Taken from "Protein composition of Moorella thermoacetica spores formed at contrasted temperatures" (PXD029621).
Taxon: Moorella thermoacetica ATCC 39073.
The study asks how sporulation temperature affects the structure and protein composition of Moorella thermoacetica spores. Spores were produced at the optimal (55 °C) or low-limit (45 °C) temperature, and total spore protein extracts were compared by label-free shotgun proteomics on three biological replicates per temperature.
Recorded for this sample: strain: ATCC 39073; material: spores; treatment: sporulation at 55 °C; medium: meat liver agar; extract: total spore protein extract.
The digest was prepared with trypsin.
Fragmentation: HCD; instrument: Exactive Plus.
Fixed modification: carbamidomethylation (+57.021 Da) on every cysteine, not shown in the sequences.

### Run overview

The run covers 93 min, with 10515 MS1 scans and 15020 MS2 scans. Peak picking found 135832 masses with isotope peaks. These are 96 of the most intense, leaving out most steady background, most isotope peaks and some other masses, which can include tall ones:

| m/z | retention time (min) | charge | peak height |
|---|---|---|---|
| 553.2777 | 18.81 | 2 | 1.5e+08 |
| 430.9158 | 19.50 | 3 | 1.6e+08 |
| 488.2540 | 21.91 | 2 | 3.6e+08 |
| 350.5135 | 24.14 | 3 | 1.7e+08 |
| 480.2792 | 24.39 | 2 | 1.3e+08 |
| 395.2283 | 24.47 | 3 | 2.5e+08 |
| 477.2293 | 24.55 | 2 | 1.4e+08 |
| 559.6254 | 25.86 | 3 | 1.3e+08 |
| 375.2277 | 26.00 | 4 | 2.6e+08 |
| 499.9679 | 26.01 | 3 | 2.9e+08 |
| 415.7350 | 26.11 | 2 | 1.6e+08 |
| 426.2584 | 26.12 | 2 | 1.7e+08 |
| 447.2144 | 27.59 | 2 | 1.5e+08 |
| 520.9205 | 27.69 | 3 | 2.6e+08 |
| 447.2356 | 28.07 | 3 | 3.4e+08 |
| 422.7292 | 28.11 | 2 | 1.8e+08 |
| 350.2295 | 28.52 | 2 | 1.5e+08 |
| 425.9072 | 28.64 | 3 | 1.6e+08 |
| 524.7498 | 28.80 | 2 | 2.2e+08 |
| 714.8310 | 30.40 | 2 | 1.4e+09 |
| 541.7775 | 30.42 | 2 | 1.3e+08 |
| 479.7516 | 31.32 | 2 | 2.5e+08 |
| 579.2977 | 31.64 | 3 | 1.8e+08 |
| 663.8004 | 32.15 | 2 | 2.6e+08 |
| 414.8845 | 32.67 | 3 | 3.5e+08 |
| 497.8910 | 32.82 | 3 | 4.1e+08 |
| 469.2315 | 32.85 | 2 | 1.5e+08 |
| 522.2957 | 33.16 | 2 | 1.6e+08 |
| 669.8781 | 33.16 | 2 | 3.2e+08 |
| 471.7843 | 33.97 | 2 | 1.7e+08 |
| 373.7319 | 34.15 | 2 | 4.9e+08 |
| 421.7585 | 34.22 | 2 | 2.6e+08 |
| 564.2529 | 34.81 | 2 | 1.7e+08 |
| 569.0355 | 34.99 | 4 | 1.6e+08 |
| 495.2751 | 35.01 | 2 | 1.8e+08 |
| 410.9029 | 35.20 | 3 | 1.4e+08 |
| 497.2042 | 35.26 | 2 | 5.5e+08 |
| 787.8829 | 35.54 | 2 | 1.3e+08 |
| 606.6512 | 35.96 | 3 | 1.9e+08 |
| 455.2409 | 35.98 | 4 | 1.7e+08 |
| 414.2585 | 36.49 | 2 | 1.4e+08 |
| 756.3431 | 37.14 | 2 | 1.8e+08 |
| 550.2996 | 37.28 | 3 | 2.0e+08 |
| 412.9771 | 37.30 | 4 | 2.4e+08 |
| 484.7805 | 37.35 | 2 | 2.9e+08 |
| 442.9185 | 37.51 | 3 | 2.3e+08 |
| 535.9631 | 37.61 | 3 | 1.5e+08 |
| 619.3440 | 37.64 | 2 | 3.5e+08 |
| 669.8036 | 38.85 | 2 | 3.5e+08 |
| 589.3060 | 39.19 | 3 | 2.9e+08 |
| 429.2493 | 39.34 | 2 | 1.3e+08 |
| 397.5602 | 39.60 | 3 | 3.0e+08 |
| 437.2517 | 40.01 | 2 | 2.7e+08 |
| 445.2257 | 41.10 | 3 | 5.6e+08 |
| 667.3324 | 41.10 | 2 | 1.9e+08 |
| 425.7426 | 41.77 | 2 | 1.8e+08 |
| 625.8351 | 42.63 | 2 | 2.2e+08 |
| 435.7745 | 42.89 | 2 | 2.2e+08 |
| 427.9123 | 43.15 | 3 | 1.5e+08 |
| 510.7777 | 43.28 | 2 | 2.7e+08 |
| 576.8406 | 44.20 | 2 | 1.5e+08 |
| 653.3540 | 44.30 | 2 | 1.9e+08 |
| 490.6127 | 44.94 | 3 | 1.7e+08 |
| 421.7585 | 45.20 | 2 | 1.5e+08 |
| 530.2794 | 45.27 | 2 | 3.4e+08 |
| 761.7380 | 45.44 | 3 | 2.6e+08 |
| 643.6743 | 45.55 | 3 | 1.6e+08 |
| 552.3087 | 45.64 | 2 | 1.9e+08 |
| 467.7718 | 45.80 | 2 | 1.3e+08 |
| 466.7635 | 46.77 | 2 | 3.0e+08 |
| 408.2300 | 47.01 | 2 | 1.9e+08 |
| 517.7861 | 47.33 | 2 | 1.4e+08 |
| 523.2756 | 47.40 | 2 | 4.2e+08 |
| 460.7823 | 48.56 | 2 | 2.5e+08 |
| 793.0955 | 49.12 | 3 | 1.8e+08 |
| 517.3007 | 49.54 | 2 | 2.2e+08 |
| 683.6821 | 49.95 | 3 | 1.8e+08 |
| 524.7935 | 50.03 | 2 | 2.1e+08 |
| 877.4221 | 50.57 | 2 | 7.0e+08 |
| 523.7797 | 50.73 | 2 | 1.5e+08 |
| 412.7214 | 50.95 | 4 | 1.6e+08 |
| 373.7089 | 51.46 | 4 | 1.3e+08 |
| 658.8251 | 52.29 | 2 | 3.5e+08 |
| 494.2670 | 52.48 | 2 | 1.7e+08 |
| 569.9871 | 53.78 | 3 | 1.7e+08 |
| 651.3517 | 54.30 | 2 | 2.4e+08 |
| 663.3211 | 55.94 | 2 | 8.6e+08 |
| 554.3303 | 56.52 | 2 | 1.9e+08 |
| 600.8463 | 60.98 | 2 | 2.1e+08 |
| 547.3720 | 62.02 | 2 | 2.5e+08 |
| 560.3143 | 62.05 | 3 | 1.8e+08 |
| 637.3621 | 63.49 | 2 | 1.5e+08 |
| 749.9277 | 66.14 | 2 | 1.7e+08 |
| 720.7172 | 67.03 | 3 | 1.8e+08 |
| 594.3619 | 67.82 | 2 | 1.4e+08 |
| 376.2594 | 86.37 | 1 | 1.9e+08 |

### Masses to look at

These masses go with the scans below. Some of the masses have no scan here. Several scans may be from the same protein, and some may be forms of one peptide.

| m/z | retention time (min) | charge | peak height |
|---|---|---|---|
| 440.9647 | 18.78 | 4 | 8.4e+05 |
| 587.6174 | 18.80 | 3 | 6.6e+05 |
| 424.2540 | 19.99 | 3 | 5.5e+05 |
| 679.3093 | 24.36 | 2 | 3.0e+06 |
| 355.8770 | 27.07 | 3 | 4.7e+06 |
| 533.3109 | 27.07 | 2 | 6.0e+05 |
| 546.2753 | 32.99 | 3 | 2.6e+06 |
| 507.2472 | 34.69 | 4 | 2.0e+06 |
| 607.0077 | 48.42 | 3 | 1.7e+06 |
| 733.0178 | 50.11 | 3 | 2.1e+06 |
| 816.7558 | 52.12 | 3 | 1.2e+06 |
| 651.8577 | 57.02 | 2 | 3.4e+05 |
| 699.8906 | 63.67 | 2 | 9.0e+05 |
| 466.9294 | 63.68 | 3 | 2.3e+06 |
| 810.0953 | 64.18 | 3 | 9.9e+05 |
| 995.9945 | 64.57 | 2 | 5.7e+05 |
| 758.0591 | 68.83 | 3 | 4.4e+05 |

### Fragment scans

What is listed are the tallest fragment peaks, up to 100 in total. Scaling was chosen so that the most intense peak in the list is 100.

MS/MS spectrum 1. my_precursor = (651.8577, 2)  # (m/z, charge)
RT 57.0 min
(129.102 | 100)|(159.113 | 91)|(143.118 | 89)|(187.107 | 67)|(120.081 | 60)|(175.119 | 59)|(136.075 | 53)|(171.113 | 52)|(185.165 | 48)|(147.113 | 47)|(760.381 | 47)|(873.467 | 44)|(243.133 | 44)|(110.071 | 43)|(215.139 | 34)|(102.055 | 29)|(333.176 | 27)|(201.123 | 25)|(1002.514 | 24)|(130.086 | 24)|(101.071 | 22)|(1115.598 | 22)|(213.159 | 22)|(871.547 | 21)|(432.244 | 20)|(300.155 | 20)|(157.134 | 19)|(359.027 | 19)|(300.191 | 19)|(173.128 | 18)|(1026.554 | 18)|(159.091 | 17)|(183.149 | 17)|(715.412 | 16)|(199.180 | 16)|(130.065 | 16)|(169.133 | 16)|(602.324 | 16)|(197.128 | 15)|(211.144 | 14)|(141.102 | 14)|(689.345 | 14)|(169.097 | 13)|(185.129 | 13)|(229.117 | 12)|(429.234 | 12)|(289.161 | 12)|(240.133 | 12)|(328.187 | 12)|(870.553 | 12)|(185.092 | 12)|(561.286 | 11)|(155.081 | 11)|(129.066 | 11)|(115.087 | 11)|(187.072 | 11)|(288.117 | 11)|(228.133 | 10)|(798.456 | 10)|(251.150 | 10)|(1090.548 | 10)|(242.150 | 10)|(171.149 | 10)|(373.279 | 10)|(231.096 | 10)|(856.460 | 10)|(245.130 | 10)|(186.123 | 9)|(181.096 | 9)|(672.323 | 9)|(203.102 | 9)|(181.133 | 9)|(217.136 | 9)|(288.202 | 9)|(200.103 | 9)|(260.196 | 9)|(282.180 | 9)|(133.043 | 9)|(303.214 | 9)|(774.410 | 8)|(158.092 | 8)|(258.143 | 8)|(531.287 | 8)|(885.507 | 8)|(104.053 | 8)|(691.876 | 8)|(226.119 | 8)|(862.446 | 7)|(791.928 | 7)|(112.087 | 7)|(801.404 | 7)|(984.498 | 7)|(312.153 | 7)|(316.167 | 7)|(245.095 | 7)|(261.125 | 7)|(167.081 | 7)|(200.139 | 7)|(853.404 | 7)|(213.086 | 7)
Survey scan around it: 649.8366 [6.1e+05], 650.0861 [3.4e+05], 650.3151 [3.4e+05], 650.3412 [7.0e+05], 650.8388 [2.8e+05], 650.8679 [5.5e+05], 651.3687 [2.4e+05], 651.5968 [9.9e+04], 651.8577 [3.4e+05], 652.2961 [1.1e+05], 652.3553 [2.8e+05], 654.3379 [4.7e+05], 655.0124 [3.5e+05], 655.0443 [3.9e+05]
What it could be: {"IVDLM[+15.9949]LAELNR": 0.90}
From: ATPases with chaperone activity, ATP-binding subunit (Moth_0162, Q2RM39)
Labelled peaks: 175.12: y1; 289.16: y2; 531.29: y4; 602.32: y5; 715.41: y6; 862.45: y7; 1090.55: y9; 213.16: b2; 328.19: b3; 158.09: y1-NH3; 1026.55: y9-CH4SO; 185.17: a2; 300.19: a3; 102.06: imm(E); 104.05: imm(M); 112.09: imm(R-NH3)
Probable second peptide in the scan: SVLELAQEVGEK/2 at m/z 651.35, with 147.11: y1; 187.11: b2; 333.18: y3; 429.23: b4; 432.24: y4; 561.29: y5; 689.35: y6; 760.38: y7; 873.47: y8; 1002.51: y9; 1115.60: y10

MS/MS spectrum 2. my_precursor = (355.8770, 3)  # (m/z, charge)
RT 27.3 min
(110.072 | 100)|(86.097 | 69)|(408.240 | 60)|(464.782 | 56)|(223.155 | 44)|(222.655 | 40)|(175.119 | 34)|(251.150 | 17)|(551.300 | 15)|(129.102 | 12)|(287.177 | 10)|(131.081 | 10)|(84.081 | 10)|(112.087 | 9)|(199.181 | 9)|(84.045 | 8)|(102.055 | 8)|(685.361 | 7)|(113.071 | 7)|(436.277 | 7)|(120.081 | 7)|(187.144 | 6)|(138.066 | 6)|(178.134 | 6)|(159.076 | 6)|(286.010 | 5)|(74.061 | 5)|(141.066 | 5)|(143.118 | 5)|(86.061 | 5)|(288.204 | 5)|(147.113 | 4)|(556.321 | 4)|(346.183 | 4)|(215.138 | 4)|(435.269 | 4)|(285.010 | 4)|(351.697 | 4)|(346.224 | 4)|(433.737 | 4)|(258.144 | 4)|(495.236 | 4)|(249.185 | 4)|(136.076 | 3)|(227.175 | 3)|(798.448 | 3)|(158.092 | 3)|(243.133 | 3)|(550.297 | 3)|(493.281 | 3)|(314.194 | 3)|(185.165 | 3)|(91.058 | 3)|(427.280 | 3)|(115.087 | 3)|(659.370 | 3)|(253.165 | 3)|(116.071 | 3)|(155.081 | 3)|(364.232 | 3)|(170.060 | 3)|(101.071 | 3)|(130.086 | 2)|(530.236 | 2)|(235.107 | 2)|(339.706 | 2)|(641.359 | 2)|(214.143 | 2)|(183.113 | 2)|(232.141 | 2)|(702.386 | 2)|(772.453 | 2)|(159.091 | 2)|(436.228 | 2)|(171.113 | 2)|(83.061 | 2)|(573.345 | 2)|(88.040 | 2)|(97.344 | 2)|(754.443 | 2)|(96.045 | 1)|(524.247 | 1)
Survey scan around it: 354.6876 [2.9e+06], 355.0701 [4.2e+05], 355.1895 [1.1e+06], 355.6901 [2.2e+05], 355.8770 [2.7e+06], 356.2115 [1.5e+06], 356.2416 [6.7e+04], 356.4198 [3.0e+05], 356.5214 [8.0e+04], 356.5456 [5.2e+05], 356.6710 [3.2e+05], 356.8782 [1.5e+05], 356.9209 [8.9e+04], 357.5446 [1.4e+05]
What it could be: {"HILEELRR": 0.99}
From: ATPases with chaperone activity, ATP-binding subunit (Moth_0162, Q2RM39)
Labelled peaks: 175.12: y1; 222.66: y3²⁺; 573.35: y4; 287.18: y4²⁺; 702.39: y5; 351.70: y5²⁺; 408.24: y6²⁺; 464.78: y7²⁺; 251.15: b2; 364.23: b3; 493.28: b4; 158.09: y1-NH3; 314.19: y2-NH3; 427.28: y3-NH3; 214.14: y3-NH3²⁺; 556.32: y4-NH3; 685.36: y5-NH3; 798.45: y6-NH3; 346.22: b3-H2O; 223.16: a2; 199.18: internal IL-CO; 215.14: internal LE-CO; 227.18: internal IL; 243.13: internal LE; 84.05: imm(E-H2O); 86.10: imm(L/I); 102.06: imm(E); 110.07: imm(H); 112.09: imm(R-NH3)

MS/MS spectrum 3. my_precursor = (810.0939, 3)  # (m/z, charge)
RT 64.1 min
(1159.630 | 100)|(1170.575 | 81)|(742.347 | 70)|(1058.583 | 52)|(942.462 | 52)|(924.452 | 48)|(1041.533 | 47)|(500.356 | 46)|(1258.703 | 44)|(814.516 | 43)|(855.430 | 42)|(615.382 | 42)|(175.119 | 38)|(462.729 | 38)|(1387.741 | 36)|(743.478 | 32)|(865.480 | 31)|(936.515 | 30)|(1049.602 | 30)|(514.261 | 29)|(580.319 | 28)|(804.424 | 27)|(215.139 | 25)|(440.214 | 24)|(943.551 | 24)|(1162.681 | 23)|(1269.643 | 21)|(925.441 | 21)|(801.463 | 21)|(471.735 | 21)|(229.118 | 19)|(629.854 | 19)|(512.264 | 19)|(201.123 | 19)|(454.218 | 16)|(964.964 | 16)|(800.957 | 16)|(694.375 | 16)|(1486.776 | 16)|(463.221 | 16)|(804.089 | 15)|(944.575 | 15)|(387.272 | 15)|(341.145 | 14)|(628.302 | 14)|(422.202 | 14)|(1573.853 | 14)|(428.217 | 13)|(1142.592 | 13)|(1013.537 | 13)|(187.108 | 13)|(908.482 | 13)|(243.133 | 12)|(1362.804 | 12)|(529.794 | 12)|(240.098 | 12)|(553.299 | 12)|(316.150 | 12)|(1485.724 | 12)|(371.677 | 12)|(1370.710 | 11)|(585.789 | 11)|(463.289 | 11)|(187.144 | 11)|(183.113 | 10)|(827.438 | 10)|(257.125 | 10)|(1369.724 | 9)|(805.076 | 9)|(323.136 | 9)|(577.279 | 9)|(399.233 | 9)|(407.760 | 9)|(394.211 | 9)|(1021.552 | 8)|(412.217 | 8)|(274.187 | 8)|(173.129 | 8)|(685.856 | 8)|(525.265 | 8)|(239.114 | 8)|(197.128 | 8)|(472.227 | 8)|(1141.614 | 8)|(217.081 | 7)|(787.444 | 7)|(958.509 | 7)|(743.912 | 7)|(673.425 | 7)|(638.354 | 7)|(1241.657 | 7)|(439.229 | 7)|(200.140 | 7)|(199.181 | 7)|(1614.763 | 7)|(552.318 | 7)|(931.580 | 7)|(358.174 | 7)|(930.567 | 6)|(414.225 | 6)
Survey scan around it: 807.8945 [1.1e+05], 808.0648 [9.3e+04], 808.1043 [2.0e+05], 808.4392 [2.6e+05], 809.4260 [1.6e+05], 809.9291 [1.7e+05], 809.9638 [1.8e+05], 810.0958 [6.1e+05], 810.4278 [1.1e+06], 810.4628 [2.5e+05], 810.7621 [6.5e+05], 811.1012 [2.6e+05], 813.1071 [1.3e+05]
What it could be: {"RLEDNNLSVEVTDEAKDILVR": 0.99}
From: ATPases with chaperone activity, ATP-binding subunit (Moth_0162, Q2RM39)
Labelled peaks: 175.12: y1; 274.19: y2; 387.27: y3; 500.36: y4; 615.38: y5; 743.48: y6; 814.52: y7; 407.76: y7²⁺; 943.55: y8; 1058.58: y9; 529.79: y9²⁺; 1159.63: y10; 580.32: y10²⁺; 1258.70: y11; 629.85: y11²⁺; 1387.74: y12; 694.38: y12²⁺; 743.91: y13²⁺; 1573.85: y14; 399.23: b3; 514.26: b4; 628.30: b5; 742.35: b6; 371.68: b6²⁺; 855.43: b7; 428.22: b7²⁺; 942.46: b8; 471.74: b8²⁺; 1041.53: b9; 1170.58: b10; 585.79: b10²⁺; 1269.64: b11; 1485.72: b13; 1614.76: b14; 964.96: b17²⁺; 1141.61: y10-H2O; 1369.72: y12-H2O; 924.45: b8-H2O; 925.44: b8-NH3; 462.73: b8-H2O²⁺; 463.22: b8-NH3²⁺; 512.26: b9-H2O²⁺; 577.28: b10-NH3²⁺; 827.44: a7; 1013.54: a9; 804.09: p-H2O³⁺; 804.42: p-NH3³⁺; 173.13: internal LS-CO; 183.11: internal LS-H2O; 187.11: internal SV; 200.14: internal AK; 201.12: internal LS; 215.14: internal LE-CO; 217.08: internal TD; 229.12: internal VE; 243.13: internal LE; 316.15: internal SVE
Probable second peptide in the scan: QQTVILAGGLLNYTK/2 at m/z 809.97, with 257.13: b2; 358.17: b3; 525.27: y4; 638.35: y5; 865.48: y8; 936.52: y9; 1049.60: y10; 1162.68: y11; 1362.80: y13

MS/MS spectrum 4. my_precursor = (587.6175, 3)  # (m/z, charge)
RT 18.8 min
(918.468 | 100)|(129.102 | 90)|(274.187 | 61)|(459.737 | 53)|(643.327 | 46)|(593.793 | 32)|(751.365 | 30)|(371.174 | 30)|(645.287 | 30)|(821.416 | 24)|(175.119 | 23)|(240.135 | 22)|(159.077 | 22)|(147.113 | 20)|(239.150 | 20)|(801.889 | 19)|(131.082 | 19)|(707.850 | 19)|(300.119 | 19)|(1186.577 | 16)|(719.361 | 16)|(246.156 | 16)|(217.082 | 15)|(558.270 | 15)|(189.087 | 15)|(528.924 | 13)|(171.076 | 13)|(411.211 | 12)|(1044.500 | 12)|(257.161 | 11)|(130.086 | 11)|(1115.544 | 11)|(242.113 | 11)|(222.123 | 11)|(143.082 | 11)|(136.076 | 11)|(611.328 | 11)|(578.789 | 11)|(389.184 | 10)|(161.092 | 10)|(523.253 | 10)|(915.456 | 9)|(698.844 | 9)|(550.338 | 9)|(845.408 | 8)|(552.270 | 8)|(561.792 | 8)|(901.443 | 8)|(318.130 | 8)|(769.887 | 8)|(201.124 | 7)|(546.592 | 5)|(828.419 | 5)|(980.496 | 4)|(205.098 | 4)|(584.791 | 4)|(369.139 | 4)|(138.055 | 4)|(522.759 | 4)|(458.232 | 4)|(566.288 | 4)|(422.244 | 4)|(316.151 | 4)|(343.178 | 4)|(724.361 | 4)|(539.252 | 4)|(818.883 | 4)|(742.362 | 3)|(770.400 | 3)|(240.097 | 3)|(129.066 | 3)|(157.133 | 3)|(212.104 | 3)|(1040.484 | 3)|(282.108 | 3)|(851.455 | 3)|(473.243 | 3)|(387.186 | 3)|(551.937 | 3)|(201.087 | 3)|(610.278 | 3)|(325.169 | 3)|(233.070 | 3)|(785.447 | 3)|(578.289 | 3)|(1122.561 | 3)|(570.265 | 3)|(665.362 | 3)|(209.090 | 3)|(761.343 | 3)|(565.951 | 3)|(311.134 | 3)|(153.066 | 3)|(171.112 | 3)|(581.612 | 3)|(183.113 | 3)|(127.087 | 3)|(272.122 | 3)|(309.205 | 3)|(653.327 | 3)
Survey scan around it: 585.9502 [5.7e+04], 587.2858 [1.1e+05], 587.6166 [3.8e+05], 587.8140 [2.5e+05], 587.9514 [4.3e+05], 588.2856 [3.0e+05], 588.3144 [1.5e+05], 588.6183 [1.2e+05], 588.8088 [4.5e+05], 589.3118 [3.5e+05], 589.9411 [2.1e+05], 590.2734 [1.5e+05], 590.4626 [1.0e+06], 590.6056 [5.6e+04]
What it could be: {"ASTSEVAAESYDKM[+15.9949]KK": 0.99}
From: ATPases with chaperone activity, ATP-binding subunit (Moth_0162, Q2RM39)
Labelled peaks: 147.11: y1; 422.24: y3; 550.34: y4; 665.36: y5; 828.42: y6; 915.46: y7; 458.23: y7²⁺; 1044.50: y8; 522.76: y8²⁺; 1115.54: y9; 558.27: y9²⁺; 1186.58: y10; 593.79: y10²⁺; 643.33: y11²⁺; 707.85: y12²⁺; 751.37: y13²⁺; 801.89: y14²⁺; 845.41: y15²⁺; 159.08: b2; 129.10: y1-H2O; 130.09: y1-NH3; 561.79: y10-CH4SO²⁺; 584.79: y10-H2O²⁺; 611.33: y11-CH4SO²⁺; 698.84: y12-H2O²⁺; 719.36: y13-CH4SO²⁺; 742.36: y13-H2O²⁺; 769.89: y14-CH4SO²⁺; 242.11: b3-H2O; 131.08: a2; 566.29: p-CH4SO³⁺; 581.61: p-H2O³⁺; 272.12: internal AAE; 300.12: internal TSE-H2O; 316.15: internal SEV; 318.13: internal TSE; 387.19: internal SEVA; 136.08: imm(Y)

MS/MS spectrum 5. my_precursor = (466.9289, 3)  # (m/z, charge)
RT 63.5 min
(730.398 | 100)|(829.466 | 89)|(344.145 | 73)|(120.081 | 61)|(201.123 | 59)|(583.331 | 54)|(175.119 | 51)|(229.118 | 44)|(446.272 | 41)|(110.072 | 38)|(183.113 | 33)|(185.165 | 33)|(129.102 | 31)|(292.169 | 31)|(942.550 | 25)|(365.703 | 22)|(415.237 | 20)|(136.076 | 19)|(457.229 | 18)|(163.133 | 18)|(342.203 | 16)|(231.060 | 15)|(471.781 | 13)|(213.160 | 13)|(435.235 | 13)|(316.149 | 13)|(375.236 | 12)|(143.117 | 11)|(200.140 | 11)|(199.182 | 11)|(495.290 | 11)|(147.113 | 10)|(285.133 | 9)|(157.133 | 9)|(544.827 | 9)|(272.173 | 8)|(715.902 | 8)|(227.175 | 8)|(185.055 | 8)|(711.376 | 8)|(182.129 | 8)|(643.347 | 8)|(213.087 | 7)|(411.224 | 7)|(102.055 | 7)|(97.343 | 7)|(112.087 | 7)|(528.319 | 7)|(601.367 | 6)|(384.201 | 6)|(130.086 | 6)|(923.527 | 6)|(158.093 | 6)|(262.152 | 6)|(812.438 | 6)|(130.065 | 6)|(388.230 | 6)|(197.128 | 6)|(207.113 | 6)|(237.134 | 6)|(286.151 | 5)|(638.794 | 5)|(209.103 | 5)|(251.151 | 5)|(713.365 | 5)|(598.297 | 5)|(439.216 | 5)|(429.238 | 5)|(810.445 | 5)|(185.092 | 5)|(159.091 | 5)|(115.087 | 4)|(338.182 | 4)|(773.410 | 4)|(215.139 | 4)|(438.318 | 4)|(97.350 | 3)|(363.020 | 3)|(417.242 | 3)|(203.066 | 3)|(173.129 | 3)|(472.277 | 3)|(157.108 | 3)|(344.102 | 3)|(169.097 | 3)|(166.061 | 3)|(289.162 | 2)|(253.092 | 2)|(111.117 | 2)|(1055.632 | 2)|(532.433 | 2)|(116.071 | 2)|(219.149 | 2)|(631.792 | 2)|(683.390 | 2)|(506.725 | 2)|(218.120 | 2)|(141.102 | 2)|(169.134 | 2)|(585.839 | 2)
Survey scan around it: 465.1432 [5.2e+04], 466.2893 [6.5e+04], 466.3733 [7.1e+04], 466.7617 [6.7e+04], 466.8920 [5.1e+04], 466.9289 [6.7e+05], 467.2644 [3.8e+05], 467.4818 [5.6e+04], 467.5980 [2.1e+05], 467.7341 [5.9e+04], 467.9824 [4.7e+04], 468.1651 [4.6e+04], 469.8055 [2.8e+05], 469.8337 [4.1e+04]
What it could be: {"IDDLIVFHALSR": 0.99}
From: ATPases with chaperone activity, ATP-binding subunit (Moth_0162, Q2RM39)
Labelled peaks: 175.12: y1; 262.15: y2; 375.24: y3; 446.27: y4; 583.33: y5; 292.17: y5²⁺; 730.40: y6; 365.70: y6²⁺; 829.47: y7; 415.24: y7²⁺; 942.55: y8; 471.78: y8²⁺; 1055.63: y9; 528.32: y9²⁺; 585.84: y10²⁺; 643.35: y11²⁺; 429.24: y11³⁺; 229.12: b2; 344.15: b3; 457.23: b4; 157.11: y1-H2O; 158.09: y1-NH3; 812.44: y7-NH3; 439.22: b4-H2O; 201.12: a2; 316.15: a3; 185.17: internal IV-CO; 199.18: internal LI-CO; 203.07: internal DD-CO; 209.10: internal HA; 213.16: internal IV; 227.18: internal LI; 231.06: internal DD; 285.13: internal FH; 342.20: internal DLI; 384.20: internal VFH; 110.07: imm(H); 112.09: imm(R-NH3); 120.08: imm(F)

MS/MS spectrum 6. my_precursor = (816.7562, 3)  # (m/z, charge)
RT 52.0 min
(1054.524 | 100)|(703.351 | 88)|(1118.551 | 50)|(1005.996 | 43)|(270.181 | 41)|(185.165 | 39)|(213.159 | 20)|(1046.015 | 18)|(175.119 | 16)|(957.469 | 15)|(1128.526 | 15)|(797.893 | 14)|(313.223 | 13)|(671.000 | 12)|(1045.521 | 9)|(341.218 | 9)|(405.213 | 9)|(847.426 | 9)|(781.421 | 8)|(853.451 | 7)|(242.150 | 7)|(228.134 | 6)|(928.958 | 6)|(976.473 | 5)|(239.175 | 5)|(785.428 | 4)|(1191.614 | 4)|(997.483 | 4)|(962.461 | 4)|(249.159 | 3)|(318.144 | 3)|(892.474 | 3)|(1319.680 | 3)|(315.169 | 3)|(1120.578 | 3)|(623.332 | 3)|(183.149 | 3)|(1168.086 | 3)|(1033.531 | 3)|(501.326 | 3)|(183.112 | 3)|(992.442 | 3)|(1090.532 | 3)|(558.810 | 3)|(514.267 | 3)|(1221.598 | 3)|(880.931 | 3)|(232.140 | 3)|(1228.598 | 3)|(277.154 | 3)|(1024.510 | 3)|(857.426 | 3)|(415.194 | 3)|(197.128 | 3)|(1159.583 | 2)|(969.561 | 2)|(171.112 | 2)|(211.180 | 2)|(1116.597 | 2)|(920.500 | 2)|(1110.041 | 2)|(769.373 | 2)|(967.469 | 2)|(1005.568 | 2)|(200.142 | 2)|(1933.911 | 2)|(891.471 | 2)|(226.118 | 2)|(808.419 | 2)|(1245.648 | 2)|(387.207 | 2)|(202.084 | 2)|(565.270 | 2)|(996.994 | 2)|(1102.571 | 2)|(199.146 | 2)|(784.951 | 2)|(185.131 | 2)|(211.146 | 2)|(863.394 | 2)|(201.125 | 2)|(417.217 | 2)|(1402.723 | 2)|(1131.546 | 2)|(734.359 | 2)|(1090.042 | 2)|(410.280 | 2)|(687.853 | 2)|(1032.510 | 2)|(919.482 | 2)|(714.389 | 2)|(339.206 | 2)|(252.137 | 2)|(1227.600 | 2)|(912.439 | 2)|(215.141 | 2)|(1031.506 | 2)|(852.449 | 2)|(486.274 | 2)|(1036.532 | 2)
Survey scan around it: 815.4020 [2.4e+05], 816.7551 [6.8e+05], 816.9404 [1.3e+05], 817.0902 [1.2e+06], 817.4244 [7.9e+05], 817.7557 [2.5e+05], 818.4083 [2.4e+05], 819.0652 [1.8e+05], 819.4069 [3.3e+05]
What it could be: {"LVGAPPGYVGYEESGQLTEAVRR": 0.99}
From: ATPases with chaperone activity, ATP-binding subunit (Moth_0162, Q2RM39)
Labelled peaks: 175.12: y1; 501.33: y4; 558.81: y10²⁺; 1245.65: y11; 623.33: y11²⁺; 687.85: y12²⁺; 797.89: y14²⁺; 847.43: y15²⁺; 928.96: y16²⁺; 957.47: y17²⁺; 1006.00: y18²⁺; 1054.52: y19²⁺; 1090.04: y20²⁺; 1118.55: y21²⁺; 1168.09: y22²⁺; 213.16: b2; 270.18: b3; 341.22: b4; 714.39: y6-NH3; 996.99: y18-H2O²⁺; 997.48: y18-NH3²⁺; 1045.52: y19-H2O²⁺; 1046.02: y19-NH3²⁺; 1110.04: y21-NH3²⁺; 185.17: a2; 313.22: a4; 171.11: internal AV; 226.12: internal GAP; 228.13: internal VGA; 242.15: internal QL; 318.14: internal PGY; 415.19: internal PPGY; 514.27: internal PPGYV

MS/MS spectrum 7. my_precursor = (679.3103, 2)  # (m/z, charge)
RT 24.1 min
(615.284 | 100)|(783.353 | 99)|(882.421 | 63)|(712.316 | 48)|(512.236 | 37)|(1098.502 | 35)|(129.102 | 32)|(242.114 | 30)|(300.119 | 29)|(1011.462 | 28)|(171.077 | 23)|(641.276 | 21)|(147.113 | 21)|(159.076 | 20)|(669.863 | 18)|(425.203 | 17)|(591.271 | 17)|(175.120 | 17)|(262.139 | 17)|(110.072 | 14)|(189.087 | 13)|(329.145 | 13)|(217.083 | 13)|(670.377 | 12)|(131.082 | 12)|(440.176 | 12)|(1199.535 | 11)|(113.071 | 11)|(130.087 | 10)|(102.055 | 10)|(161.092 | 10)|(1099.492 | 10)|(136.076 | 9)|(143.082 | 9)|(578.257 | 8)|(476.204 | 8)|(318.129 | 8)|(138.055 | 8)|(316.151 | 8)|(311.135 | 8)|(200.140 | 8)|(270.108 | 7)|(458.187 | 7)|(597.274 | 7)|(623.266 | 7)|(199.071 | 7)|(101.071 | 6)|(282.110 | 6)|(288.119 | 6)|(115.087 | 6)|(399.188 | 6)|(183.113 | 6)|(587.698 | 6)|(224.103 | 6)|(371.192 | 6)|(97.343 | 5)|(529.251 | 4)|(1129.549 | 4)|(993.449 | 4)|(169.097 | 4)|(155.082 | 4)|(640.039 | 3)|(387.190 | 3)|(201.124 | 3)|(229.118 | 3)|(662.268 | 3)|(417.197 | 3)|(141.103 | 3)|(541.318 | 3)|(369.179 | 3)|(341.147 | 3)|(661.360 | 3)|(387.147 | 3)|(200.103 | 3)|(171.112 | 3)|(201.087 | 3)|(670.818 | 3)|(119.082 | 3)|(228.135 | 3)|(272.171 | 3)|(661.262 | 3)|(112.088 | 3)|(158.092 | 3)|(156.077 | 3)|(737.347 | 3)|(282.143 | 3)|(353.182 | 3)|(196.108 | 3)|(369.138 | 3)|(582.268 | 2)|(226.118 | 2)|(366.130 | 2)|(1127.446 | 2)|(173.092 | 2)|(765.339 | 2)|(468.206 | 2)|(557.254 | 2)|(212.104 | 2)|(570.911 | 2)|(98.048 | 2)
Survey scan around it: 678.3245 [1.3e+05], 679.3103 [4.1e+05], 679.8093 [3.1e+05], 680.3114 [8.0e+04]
Compared with scan 4, the neutral mass is about 403.22 Da lighter. Recurring here: scan 4's b2 and y1. Moved by the same mass: scan 4's y5 to 262.14 (y2 here), y6 to 425.20 (y3 here), y7 to 512.24 (y4 here), y8 to 641.28 (y5 here), y9 to 712.32 (y6 here).
What it could be: {"ASTSEVAAESYDK": 0.99}
From: ATPases with chaperone activity, ATP-binding subunit (Moth_0162, Q2RM39)
Labelled peaks: 147.11: y1; 262.14: y2; 425.20: y3; 512.24: y4; 641.28: y5; 712.32: y6; 783.35: y7; 882.42: y8; 1011.46: y9; 1098.50: y10; 1199.54: y11; 159.08: b2; 476.20: b5; 129.10: y1-H2O; 130.09: y1-NH3; 623.27: y5-H2O; 765.34: y7-H2O; 993.45: y9-H2O; 591.27: y11-H2O²⁺; 242.11: b3-H2O; 329.15: b4-H2O; 458.19: b5-H2O; 557.25: b6-H2O; 131.08: a2; 115.09: internal AA-CO; 143.08: internal AA; 161.09: internal ST-CO; 171.08: internal ST-H2O; 171.11: internal VA; 173.09: internal AE-CO; 189.09: internal ST; 199.07: internal SE-H2O; 201.09: internal AE; 201.12: internal EV-CO; 217.08: internal SE; 229.12: internal EV; 270.11: internal AES-H2O; 288.12: internal AES; 300.12: internal TSE-H2O; 316.15: internal SEV; 318.13: internal TSE; 366.13: internal SYD; 371.19: internal EVAA; 387.19: internal SEVA; 417.20: internal TSEV; 102.06: imm(E); 136.08: imm(Y)

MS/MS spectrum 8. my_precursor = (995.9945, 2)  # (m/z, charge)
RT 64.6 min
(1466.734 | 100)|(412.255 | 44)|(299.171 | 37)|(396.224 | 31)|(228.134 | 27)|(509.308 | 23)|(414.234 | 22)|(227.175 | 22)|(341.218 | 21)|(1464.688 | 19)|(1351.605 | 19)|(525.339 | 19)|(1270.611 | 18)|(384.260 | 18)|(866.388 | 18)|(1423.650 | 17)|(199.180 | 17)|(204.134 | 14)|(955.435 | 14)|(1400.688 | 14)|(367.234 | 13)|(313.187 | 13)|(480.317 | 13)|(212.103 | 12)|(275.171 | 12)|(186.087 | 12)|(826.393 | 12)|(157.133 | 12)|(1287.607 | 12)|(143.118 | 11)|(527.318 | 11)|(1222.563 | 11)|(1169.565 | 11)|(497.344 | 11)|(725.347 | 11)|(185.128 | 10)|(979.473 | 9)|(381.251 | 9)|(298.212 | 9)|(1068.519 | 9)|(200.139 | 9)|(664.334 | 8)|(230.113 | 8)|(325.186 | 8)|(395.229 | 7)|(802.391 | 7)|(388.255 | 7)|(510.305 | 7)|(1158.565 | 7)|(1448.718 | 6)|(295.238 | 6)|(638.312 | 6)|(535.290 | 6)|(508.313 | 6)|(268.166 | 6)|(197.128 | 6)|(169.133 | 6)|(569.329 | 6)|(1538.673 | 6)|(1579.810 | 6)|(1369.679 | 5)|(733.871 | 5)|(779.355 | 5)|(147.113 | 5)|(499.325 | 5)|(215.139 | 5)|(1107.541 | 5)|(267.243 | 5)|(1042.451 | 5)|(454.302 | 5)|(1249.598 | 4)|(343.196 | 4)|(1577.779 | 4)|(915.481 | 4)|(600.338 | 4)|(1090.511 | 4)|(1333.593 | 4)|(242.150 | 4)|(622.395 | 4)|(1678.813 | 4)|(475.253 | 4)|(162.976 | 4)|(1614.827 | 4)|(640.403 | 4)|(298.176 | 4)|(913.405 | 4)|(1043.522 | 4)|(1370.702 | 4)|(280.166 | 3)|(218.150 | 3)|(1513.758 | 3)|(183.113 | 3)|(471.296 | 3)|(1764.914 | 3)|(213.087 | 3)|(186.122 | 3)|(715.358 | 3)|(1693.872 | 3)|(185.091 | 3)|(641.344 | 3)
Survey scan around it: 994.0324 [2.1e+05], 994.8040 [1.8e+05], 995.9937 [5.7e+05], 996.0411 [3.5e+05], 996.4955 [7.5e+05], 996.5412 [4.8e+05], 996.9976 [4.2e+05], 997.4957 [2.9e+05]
What it could be: {"AIQTLIEDQLSDEM[+15.9949]LAGK": 0.90}
From: ATPases with chaperone activity, ATP-binding subunit (Moth_0162, Q2RM39)
Labelled peaks: 147.11: y1; 204.13: y2; 275.17: y3; 388.26: y4; 535.29: y5; 664.33: y6; 779.36: y7; 866.39: y8; 979.47: y9; 1107.54: y10; 1222.56: y11; 1351.61: y12; 1464.69: y13; 1577.78: y14; 1678.81: y15; 185.13: b2; 313.19: b3; 414.23: b4; 527.32: b5; 640.40: b6; 186.12: y2-H2O; 471.30: y5-CH4SO; 600.34: y6-CH4SO; 715.36: y7-CH4SO; 802.39: y8-CH4SO; 915.48: y9-CH4SO; 1090.51: y10-NH3; 1158.57: y11-CH4SO; 1287.61: y12-CH4SO; 1333.59: y12-H2O; 1400.69: y13-CH4SO; 1614.83: y15-CH4SO; 396.22: b4-H2O; 509.31: b5-H2O; 622.40: b6-H2O; 157.13: a2; 499.33: a5; 242.15: internal LAG; 325.19: internal IQT-H2O; 343.20: internal IQT

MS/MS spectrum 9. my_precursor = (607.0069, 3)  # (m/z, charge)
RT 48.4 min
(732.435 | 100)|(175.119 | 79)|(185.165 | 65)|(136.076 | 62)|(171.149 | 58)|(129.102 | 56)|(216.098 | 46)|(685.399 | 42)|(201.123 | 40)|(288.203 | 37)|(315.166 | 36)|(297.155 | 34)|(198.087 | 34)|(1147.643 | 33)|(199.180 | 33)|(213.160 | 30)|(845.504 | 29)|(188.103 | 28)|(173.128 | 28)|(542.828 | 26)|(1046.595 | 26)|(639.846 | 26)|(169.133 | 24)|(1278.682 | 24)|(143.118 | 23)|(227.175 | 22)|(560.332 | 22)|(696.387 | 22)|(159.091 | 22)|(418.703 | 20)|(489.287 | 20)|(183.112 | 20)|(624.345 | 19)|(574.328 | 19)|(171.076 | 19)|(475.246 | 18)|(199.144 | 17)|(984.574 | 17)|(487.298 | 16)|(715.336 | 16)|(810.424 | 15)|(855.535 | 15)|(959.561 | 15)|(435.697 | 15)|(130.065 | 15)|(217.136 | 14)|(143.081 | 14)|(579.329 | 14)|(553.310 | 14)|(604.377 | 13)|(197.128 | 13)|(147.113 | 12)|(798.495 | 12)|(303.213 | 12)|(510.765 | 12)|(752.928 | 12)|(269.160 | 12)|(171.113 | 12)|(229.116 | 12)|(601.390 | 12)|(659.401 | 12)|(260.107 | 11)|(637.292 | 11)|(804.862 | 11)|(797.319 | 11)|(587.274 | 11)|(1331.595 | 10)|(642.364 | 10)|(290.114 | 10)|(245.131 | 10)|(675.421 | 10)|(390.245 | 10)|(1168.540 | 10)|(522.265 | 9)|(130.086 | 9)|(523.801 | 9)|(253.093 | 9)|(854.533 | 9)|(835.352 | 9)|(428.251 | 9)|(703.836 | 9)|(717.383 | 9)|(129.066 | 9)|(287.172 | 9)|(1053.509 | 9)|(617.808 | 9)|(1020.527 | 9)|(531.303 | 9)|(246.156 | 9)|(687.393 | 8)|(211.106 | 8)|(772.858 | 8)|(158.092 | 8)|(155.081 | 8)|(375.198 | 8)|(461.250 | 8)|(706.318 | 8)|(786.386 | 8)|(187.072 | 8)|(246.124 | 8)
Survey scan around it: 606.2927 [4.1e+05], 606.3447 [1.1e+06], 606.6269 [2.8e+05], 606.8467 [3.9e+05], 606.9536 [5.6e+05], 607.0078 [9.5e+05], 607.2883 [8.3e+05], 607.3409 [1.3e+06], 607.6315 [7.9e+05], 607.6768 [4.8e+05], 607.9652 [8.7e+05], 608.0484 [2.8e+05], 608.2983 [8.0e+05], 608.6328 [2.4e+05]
What it could be: {"NTVIIMTSNIGASTIKR": 0.99}
From: ATPases with chaperone activity, ATP-binding subunit (Moth_0162, Q2RM39)
Labelled peaks: 175.12: y1; 303.21: y2; 604.38: y5; 732.44: y7; 959.56: y9; 1046.60: y10; 523.80: y10²⁺; 1147.64: y11; 574.33: y11²⁺; 1278.68: y12; 639.85: y12²⁺; 696.39: y13²⁺; 752.93: y14²⁺; 216.10: b2; 315.17: b3; 428.25: b4; 158.09: y1-NH3; 198.09: b2-H2O; 297.16: b3-H2O; 188.10: a2; 287.17: a3

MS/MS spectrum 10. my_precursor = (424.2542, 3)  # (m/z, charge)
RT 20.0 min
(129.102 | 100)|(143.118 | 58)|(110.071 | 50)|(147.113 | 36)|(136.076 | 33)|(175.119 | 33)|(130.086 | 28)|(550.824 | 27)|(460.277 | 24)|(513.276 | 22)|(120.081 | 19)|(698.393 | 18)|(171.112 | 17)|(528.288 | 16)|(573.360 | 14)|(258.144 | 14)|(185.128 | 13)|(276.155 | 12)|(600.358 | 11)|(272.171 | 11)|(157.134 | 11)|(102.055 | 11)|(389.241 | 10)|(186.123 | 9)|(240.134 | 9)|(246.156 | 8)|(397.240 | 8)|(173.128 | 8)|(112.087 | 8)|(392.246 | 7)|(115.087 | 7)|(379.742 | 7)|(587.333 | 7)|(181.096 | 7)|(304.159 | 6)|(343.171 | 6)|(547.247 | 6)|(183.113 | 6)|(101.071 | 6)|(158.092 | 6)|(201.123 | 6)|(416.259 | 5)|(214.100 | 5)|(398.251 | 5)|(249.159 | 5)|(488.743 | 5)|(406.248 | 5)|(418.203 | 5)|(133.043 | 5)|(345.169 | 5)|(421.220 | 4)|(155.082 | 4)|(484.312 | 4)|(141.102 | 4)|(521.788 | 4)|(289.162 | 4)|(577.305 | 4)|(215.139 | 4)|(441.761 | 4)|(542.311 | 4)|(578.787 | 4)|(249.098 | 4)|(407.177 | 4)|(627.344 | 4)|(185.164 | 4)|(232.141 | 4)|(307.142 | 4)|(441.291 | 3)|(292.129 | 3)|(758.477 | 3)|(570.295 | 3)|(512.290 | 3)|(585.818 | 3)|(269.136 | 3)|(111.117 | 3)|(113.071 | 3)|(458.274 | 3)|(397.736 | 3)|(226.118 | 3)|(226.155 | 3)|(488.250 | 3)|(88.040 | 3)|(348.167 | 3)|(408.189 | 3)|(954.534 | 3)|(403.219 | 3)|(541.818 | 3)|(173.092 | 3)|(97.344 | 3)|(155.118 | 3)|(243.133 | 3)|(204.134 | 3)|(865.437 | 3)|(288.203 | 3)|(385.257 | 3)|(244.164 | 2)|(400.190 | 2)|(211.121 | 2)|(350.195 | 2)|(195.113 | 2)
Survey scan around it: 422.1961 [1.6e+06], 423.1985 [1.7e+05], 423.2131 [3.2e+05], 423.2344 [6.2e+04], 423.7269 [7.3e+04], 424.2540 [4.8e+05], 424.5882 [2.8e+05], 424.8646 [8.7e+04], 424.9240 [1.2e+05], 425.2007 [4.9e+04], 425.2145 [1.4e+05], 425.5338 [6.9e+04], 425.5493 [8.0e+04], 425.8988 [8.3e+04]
What it could be: {"AVARDGKIALEK": 0.99}
From: ATPases with chaperone activity, ATP-binding subunit (Moth_0162, Q2RM39)
Labelled peaks: 147.11: y1; 276.16: y2; 389.24: y3; 460.28: y4; 573.36: y5; 758.48: y7; 379.74: y7²⁺; 550.82: y10²⁺; 600.36: y11²⁺; 171.11: b2; 398.25: b4; 513.28: b5; 570.30: b6; 698.39: b7; 441.76: b9²⁺; 129.10: y1-H2O; 130.09: y1-NH3; 258.14: y2-H2O; 541.82: y10-H2O²⁺; 542.31: y10-NH3²⁺; 397.24: b8-H2O²⁺; 143.12: a2; 343.17: internal ARD; 88.04: imm(D); 102.06: imm(E); 112.09: imm(R-NH3)

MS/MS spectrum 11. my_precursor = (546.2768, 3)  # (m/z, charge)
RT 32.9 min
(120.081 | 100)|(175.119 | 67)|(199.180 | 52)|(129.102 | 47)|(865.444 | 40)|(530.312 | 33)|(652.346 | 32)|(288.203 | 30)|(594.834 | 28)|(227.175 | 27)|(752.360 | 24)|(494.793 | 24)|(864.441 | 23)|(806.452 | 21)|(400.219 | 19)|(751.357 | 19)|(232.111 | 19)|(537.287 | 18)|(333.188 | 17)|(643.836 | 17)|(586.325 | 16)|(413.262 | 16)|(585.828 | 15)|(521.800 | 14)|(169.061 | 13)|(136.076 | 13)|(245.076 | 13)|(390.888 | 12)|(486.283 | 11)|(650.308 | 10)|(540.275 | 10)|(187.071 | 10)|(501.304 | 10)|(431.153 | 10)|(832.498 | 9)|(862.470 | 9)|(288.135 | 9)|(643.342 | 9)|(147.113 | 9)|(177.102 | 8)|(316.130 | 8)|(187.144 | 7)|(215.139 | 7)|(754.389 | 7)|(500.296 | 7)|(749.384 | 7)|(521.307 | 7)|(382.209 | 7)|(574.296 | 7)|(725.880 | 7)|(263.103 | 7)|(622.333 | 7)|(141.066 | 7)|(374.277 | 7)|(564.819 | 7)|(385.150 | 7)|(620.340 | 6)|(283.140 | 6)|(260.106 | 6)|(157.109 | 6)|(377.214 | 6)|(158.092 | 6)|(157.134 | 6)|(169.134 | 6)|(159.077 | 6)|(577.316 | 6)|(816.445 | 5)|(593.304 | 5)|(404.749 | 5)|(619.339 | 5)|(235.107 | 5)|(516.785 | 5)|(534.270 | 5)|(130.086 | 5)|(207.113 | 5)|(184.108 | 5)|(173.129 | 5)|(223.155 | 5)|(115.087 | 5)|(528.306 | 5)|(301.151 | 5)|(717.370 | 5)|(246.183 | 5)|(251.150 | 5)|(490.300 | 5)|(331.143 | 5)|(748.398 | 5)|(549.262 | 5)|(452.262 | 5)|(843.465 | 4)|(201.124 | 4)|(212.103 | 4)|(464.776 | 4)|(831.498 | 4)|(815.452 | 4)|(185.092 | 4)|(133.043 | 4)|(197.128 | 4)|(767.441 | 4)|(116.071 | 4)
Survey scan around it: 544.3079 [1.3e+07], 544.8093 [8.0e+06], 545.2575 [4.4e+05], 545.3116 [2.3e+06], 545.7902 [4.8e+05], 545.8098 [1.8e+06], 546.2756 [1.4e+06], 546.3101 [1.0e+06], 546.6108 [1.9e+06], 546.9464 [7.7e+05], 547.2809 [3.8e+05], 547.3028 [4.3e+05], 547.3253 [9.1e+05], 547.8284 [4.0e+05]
What it could be: {"EGFDEAYGARPLRR": 0.99}
From: ATPases with chaperone activity, ATP-binding subunit (Moth_0162, Q2RM39)
Labelled peaks: 175.12: y1; 413.26: y7²⁺; 494.79: y8²⁺; 530.31: y9²⁺; 594.83: y10²⁺; 652.35: y11²⁺; 725.88: y12²⁺; 754.39: y13²⁺; 187.07: b2; 157.11: y1-H2O; 158.09: y1-NH3; 404.75: y7-NH3²⁺; 486.28: y8-NH3²⁺; 521.80: y9-NH3²⁺; 585.83: y10-H2O²⁺; 586.33: y10-NH3²⁺; 643.34: y11-H2O²⁺; 643.84: y11-NH3²⁺; 717.37: y12-NH3²⁺; 169.06: b2-H2O; 316.13: b3-H2O; 431.15: b4-H2O; 159.08: a2; 540.28: p-H2O³⁺; 120.08: imm(F); 136.08: imm(Y)

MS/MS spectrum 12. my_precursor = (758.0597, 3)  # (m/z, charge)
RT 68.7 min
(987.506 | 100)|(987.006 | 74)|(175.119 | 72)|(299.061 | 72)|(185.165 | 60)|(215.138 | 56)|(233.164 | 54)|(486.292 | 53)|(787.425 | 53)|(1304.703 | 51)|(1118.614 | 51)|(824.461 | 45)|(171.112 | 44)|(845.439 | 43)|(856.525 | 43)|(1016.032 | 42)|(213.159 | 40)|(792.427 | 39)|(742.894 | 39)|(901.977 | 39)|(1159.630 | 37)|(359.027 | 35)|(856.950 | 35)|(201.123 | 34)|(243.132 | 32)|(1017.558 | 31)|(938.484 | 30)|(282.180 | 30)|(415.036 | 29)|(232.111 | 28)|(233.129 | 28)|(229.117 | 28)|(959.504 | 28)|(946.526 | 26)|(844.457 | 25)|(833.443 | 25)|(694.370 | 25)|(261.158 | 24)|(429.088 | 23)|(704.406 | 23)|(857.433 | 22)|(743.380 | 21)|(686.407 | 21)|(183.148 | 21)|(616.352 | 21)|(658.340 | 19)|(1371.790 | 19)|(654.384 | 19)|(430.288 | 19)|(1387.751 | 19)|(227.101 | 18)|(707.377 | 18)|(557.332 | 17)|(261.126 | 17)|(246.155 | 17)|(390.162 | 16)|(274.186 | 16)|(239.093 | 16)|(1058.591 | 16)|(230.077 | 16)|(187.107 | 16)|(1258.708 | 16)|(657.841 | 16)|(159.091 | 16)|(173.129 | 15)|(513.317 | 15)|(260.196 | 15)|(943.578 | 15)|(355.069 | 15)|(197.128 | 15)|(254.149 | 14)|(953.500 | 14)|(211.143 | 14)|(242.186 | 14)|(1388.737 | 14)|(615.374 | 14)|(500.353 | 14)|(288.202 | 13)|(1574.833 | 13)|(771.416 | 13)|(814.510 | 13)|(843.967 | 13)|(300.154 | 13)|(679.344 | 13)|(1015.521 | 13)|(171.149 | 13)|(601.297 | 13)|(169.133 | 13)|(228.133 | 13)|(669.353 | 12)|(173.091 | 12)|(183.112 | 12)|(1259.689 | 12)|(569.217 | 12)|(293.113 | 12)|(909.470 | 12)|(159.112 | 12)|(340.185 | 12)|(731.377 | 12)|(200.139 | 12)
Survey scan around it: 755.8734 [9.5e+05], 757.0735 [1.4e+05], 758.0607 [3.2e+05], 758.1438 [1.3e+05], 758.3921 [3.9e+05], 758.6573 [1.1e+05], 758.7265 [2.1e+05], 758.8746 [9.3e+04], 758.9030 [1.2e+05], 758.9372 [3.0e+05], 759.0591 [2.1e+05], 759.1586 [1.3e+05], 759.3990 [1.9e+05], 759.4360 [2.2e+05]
Compared with scan 3, the neutral mass is about 156.10 Da lighter. Recurring here: scan 3's y4, y5, y7, y9, y10, y11, y12 and y12²⁺. Moved by the same mass: that scan's b3 to 243.13 (b2 here).
What it could be: {"LEDNNLSVEVTDEAKDILVR": 0.99}
From: ATPases with chaperone activity, ATP-binding subunit (Moth_0162, Q2RM39)
Labelled peaks: 175.12: y1; 274.19: y2; 500.35: y4; 615.37: y5; 814.51: y7; 1058.59: y9; 1159.63: y10; 1258.71: y11; 1387.75: y12; 694.37: y12²⁺; 787.43: y14²⁺; 843.97: y15²⁺; 1015.52: y18²⁺; 243.13: b2; 569.22: b5-NH3; 215.14: a2
Probable second peptide in the scan: GLEPYEVAVLLQNDDADVRR/3 at m/z 758.06, with 171.11: b2; 300.15: b3; 430.29: y3; 616.35: y5; 731.38: y6

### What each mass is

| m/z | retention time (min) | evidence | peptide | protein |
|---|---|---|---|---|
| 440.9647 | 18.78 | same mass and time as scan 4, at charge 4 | ASTSEVAAESYDKM[+15.9949]KK | ATPases with chaperone activity, ATP-binding subunit (Q2RM39) |
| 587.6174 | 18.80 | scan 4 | ASTSEVAAESYDKM[+15.9949]KK | ATPases with chaperone activity, ATP-binding subunit (Q2RM39) |
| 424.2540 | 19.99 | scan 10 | AVARDGKIALEK | ATPases with chaperone activity, ATP-binding subunit (Q2RM39) |
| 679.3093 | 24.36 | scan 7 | ASTSEVAAESYDK | ATPases with chaperone activity, ATP-binding subunit (Q2RM39) |
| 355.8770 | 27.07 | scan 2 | HILEELRR | ATPases with chaperone activity, ATP-binding subunit (Q2RM39) |
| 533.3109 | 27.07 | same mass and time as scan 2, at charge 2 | HILEELRR | ATPases with chaperone activity, ATP-binding subunit (Q2RM39) |
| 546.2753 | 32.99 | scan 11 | EGFDEAYGARPLRR | ATPases with chaperone activity, ATP-binding subunit (Q2RM39) |
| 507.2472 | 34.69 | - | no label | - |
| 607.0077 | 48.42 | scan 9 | NTVIIMTSNIGASTIKR | ATPases with chaperone activity, ATP-binding subunit (Q2RM39) |
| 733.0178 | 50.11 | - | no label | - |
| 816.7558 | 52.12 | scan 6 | LVGAPPGYVGYEESGQLTEAVRR | ATPases with chaperone activity, ATP-binding subunit (Q2RM39) |
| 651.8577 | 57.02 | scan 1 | IVDLM[+15.9949]LAELNR | ATPases with chaperone activity, ATP-binding subunit (Q2RM39) |
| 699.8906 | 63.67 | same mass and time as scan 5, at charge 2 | IDDLIVFHALSR | ATPases with chaperone activity, ATP-binding subunit (Q2RM39) |
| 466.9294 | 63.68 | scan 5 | IDDLIVFHALSR | ATPases with chaperone activity, ATP-binding subunit (Q2RM39) |
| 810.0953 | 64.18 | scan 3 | RLEDNNLSVEVTDEAKDILVR | ATPases with chaperone activity, ATP-binding subunit (Q2RM39) |
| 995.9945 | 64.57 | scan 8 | AIQTLIEDQLSDEM[+15.9949]LAGK | ATPases with chaperone activity, ATP-binding subunit (Q2RM39) |
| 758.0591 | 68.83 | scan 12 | LEDNNLSVEVTDEAKDILVR | ATPases with chaperone activity, ATP-binding subunit (Q2RM39) |

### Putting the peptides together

- Scans 1, 2, 3, 4, 5, 6, 7, 8, 9, 10, 11 and 12: 12 peptides of ATPases with chaperone activity, ATP-binding subunit (Moth_0162, Q2RM39). These scans cover residues 617-639, 682-698, 705-728, 738-749, 755-818 and 827-838 of its 840 residues.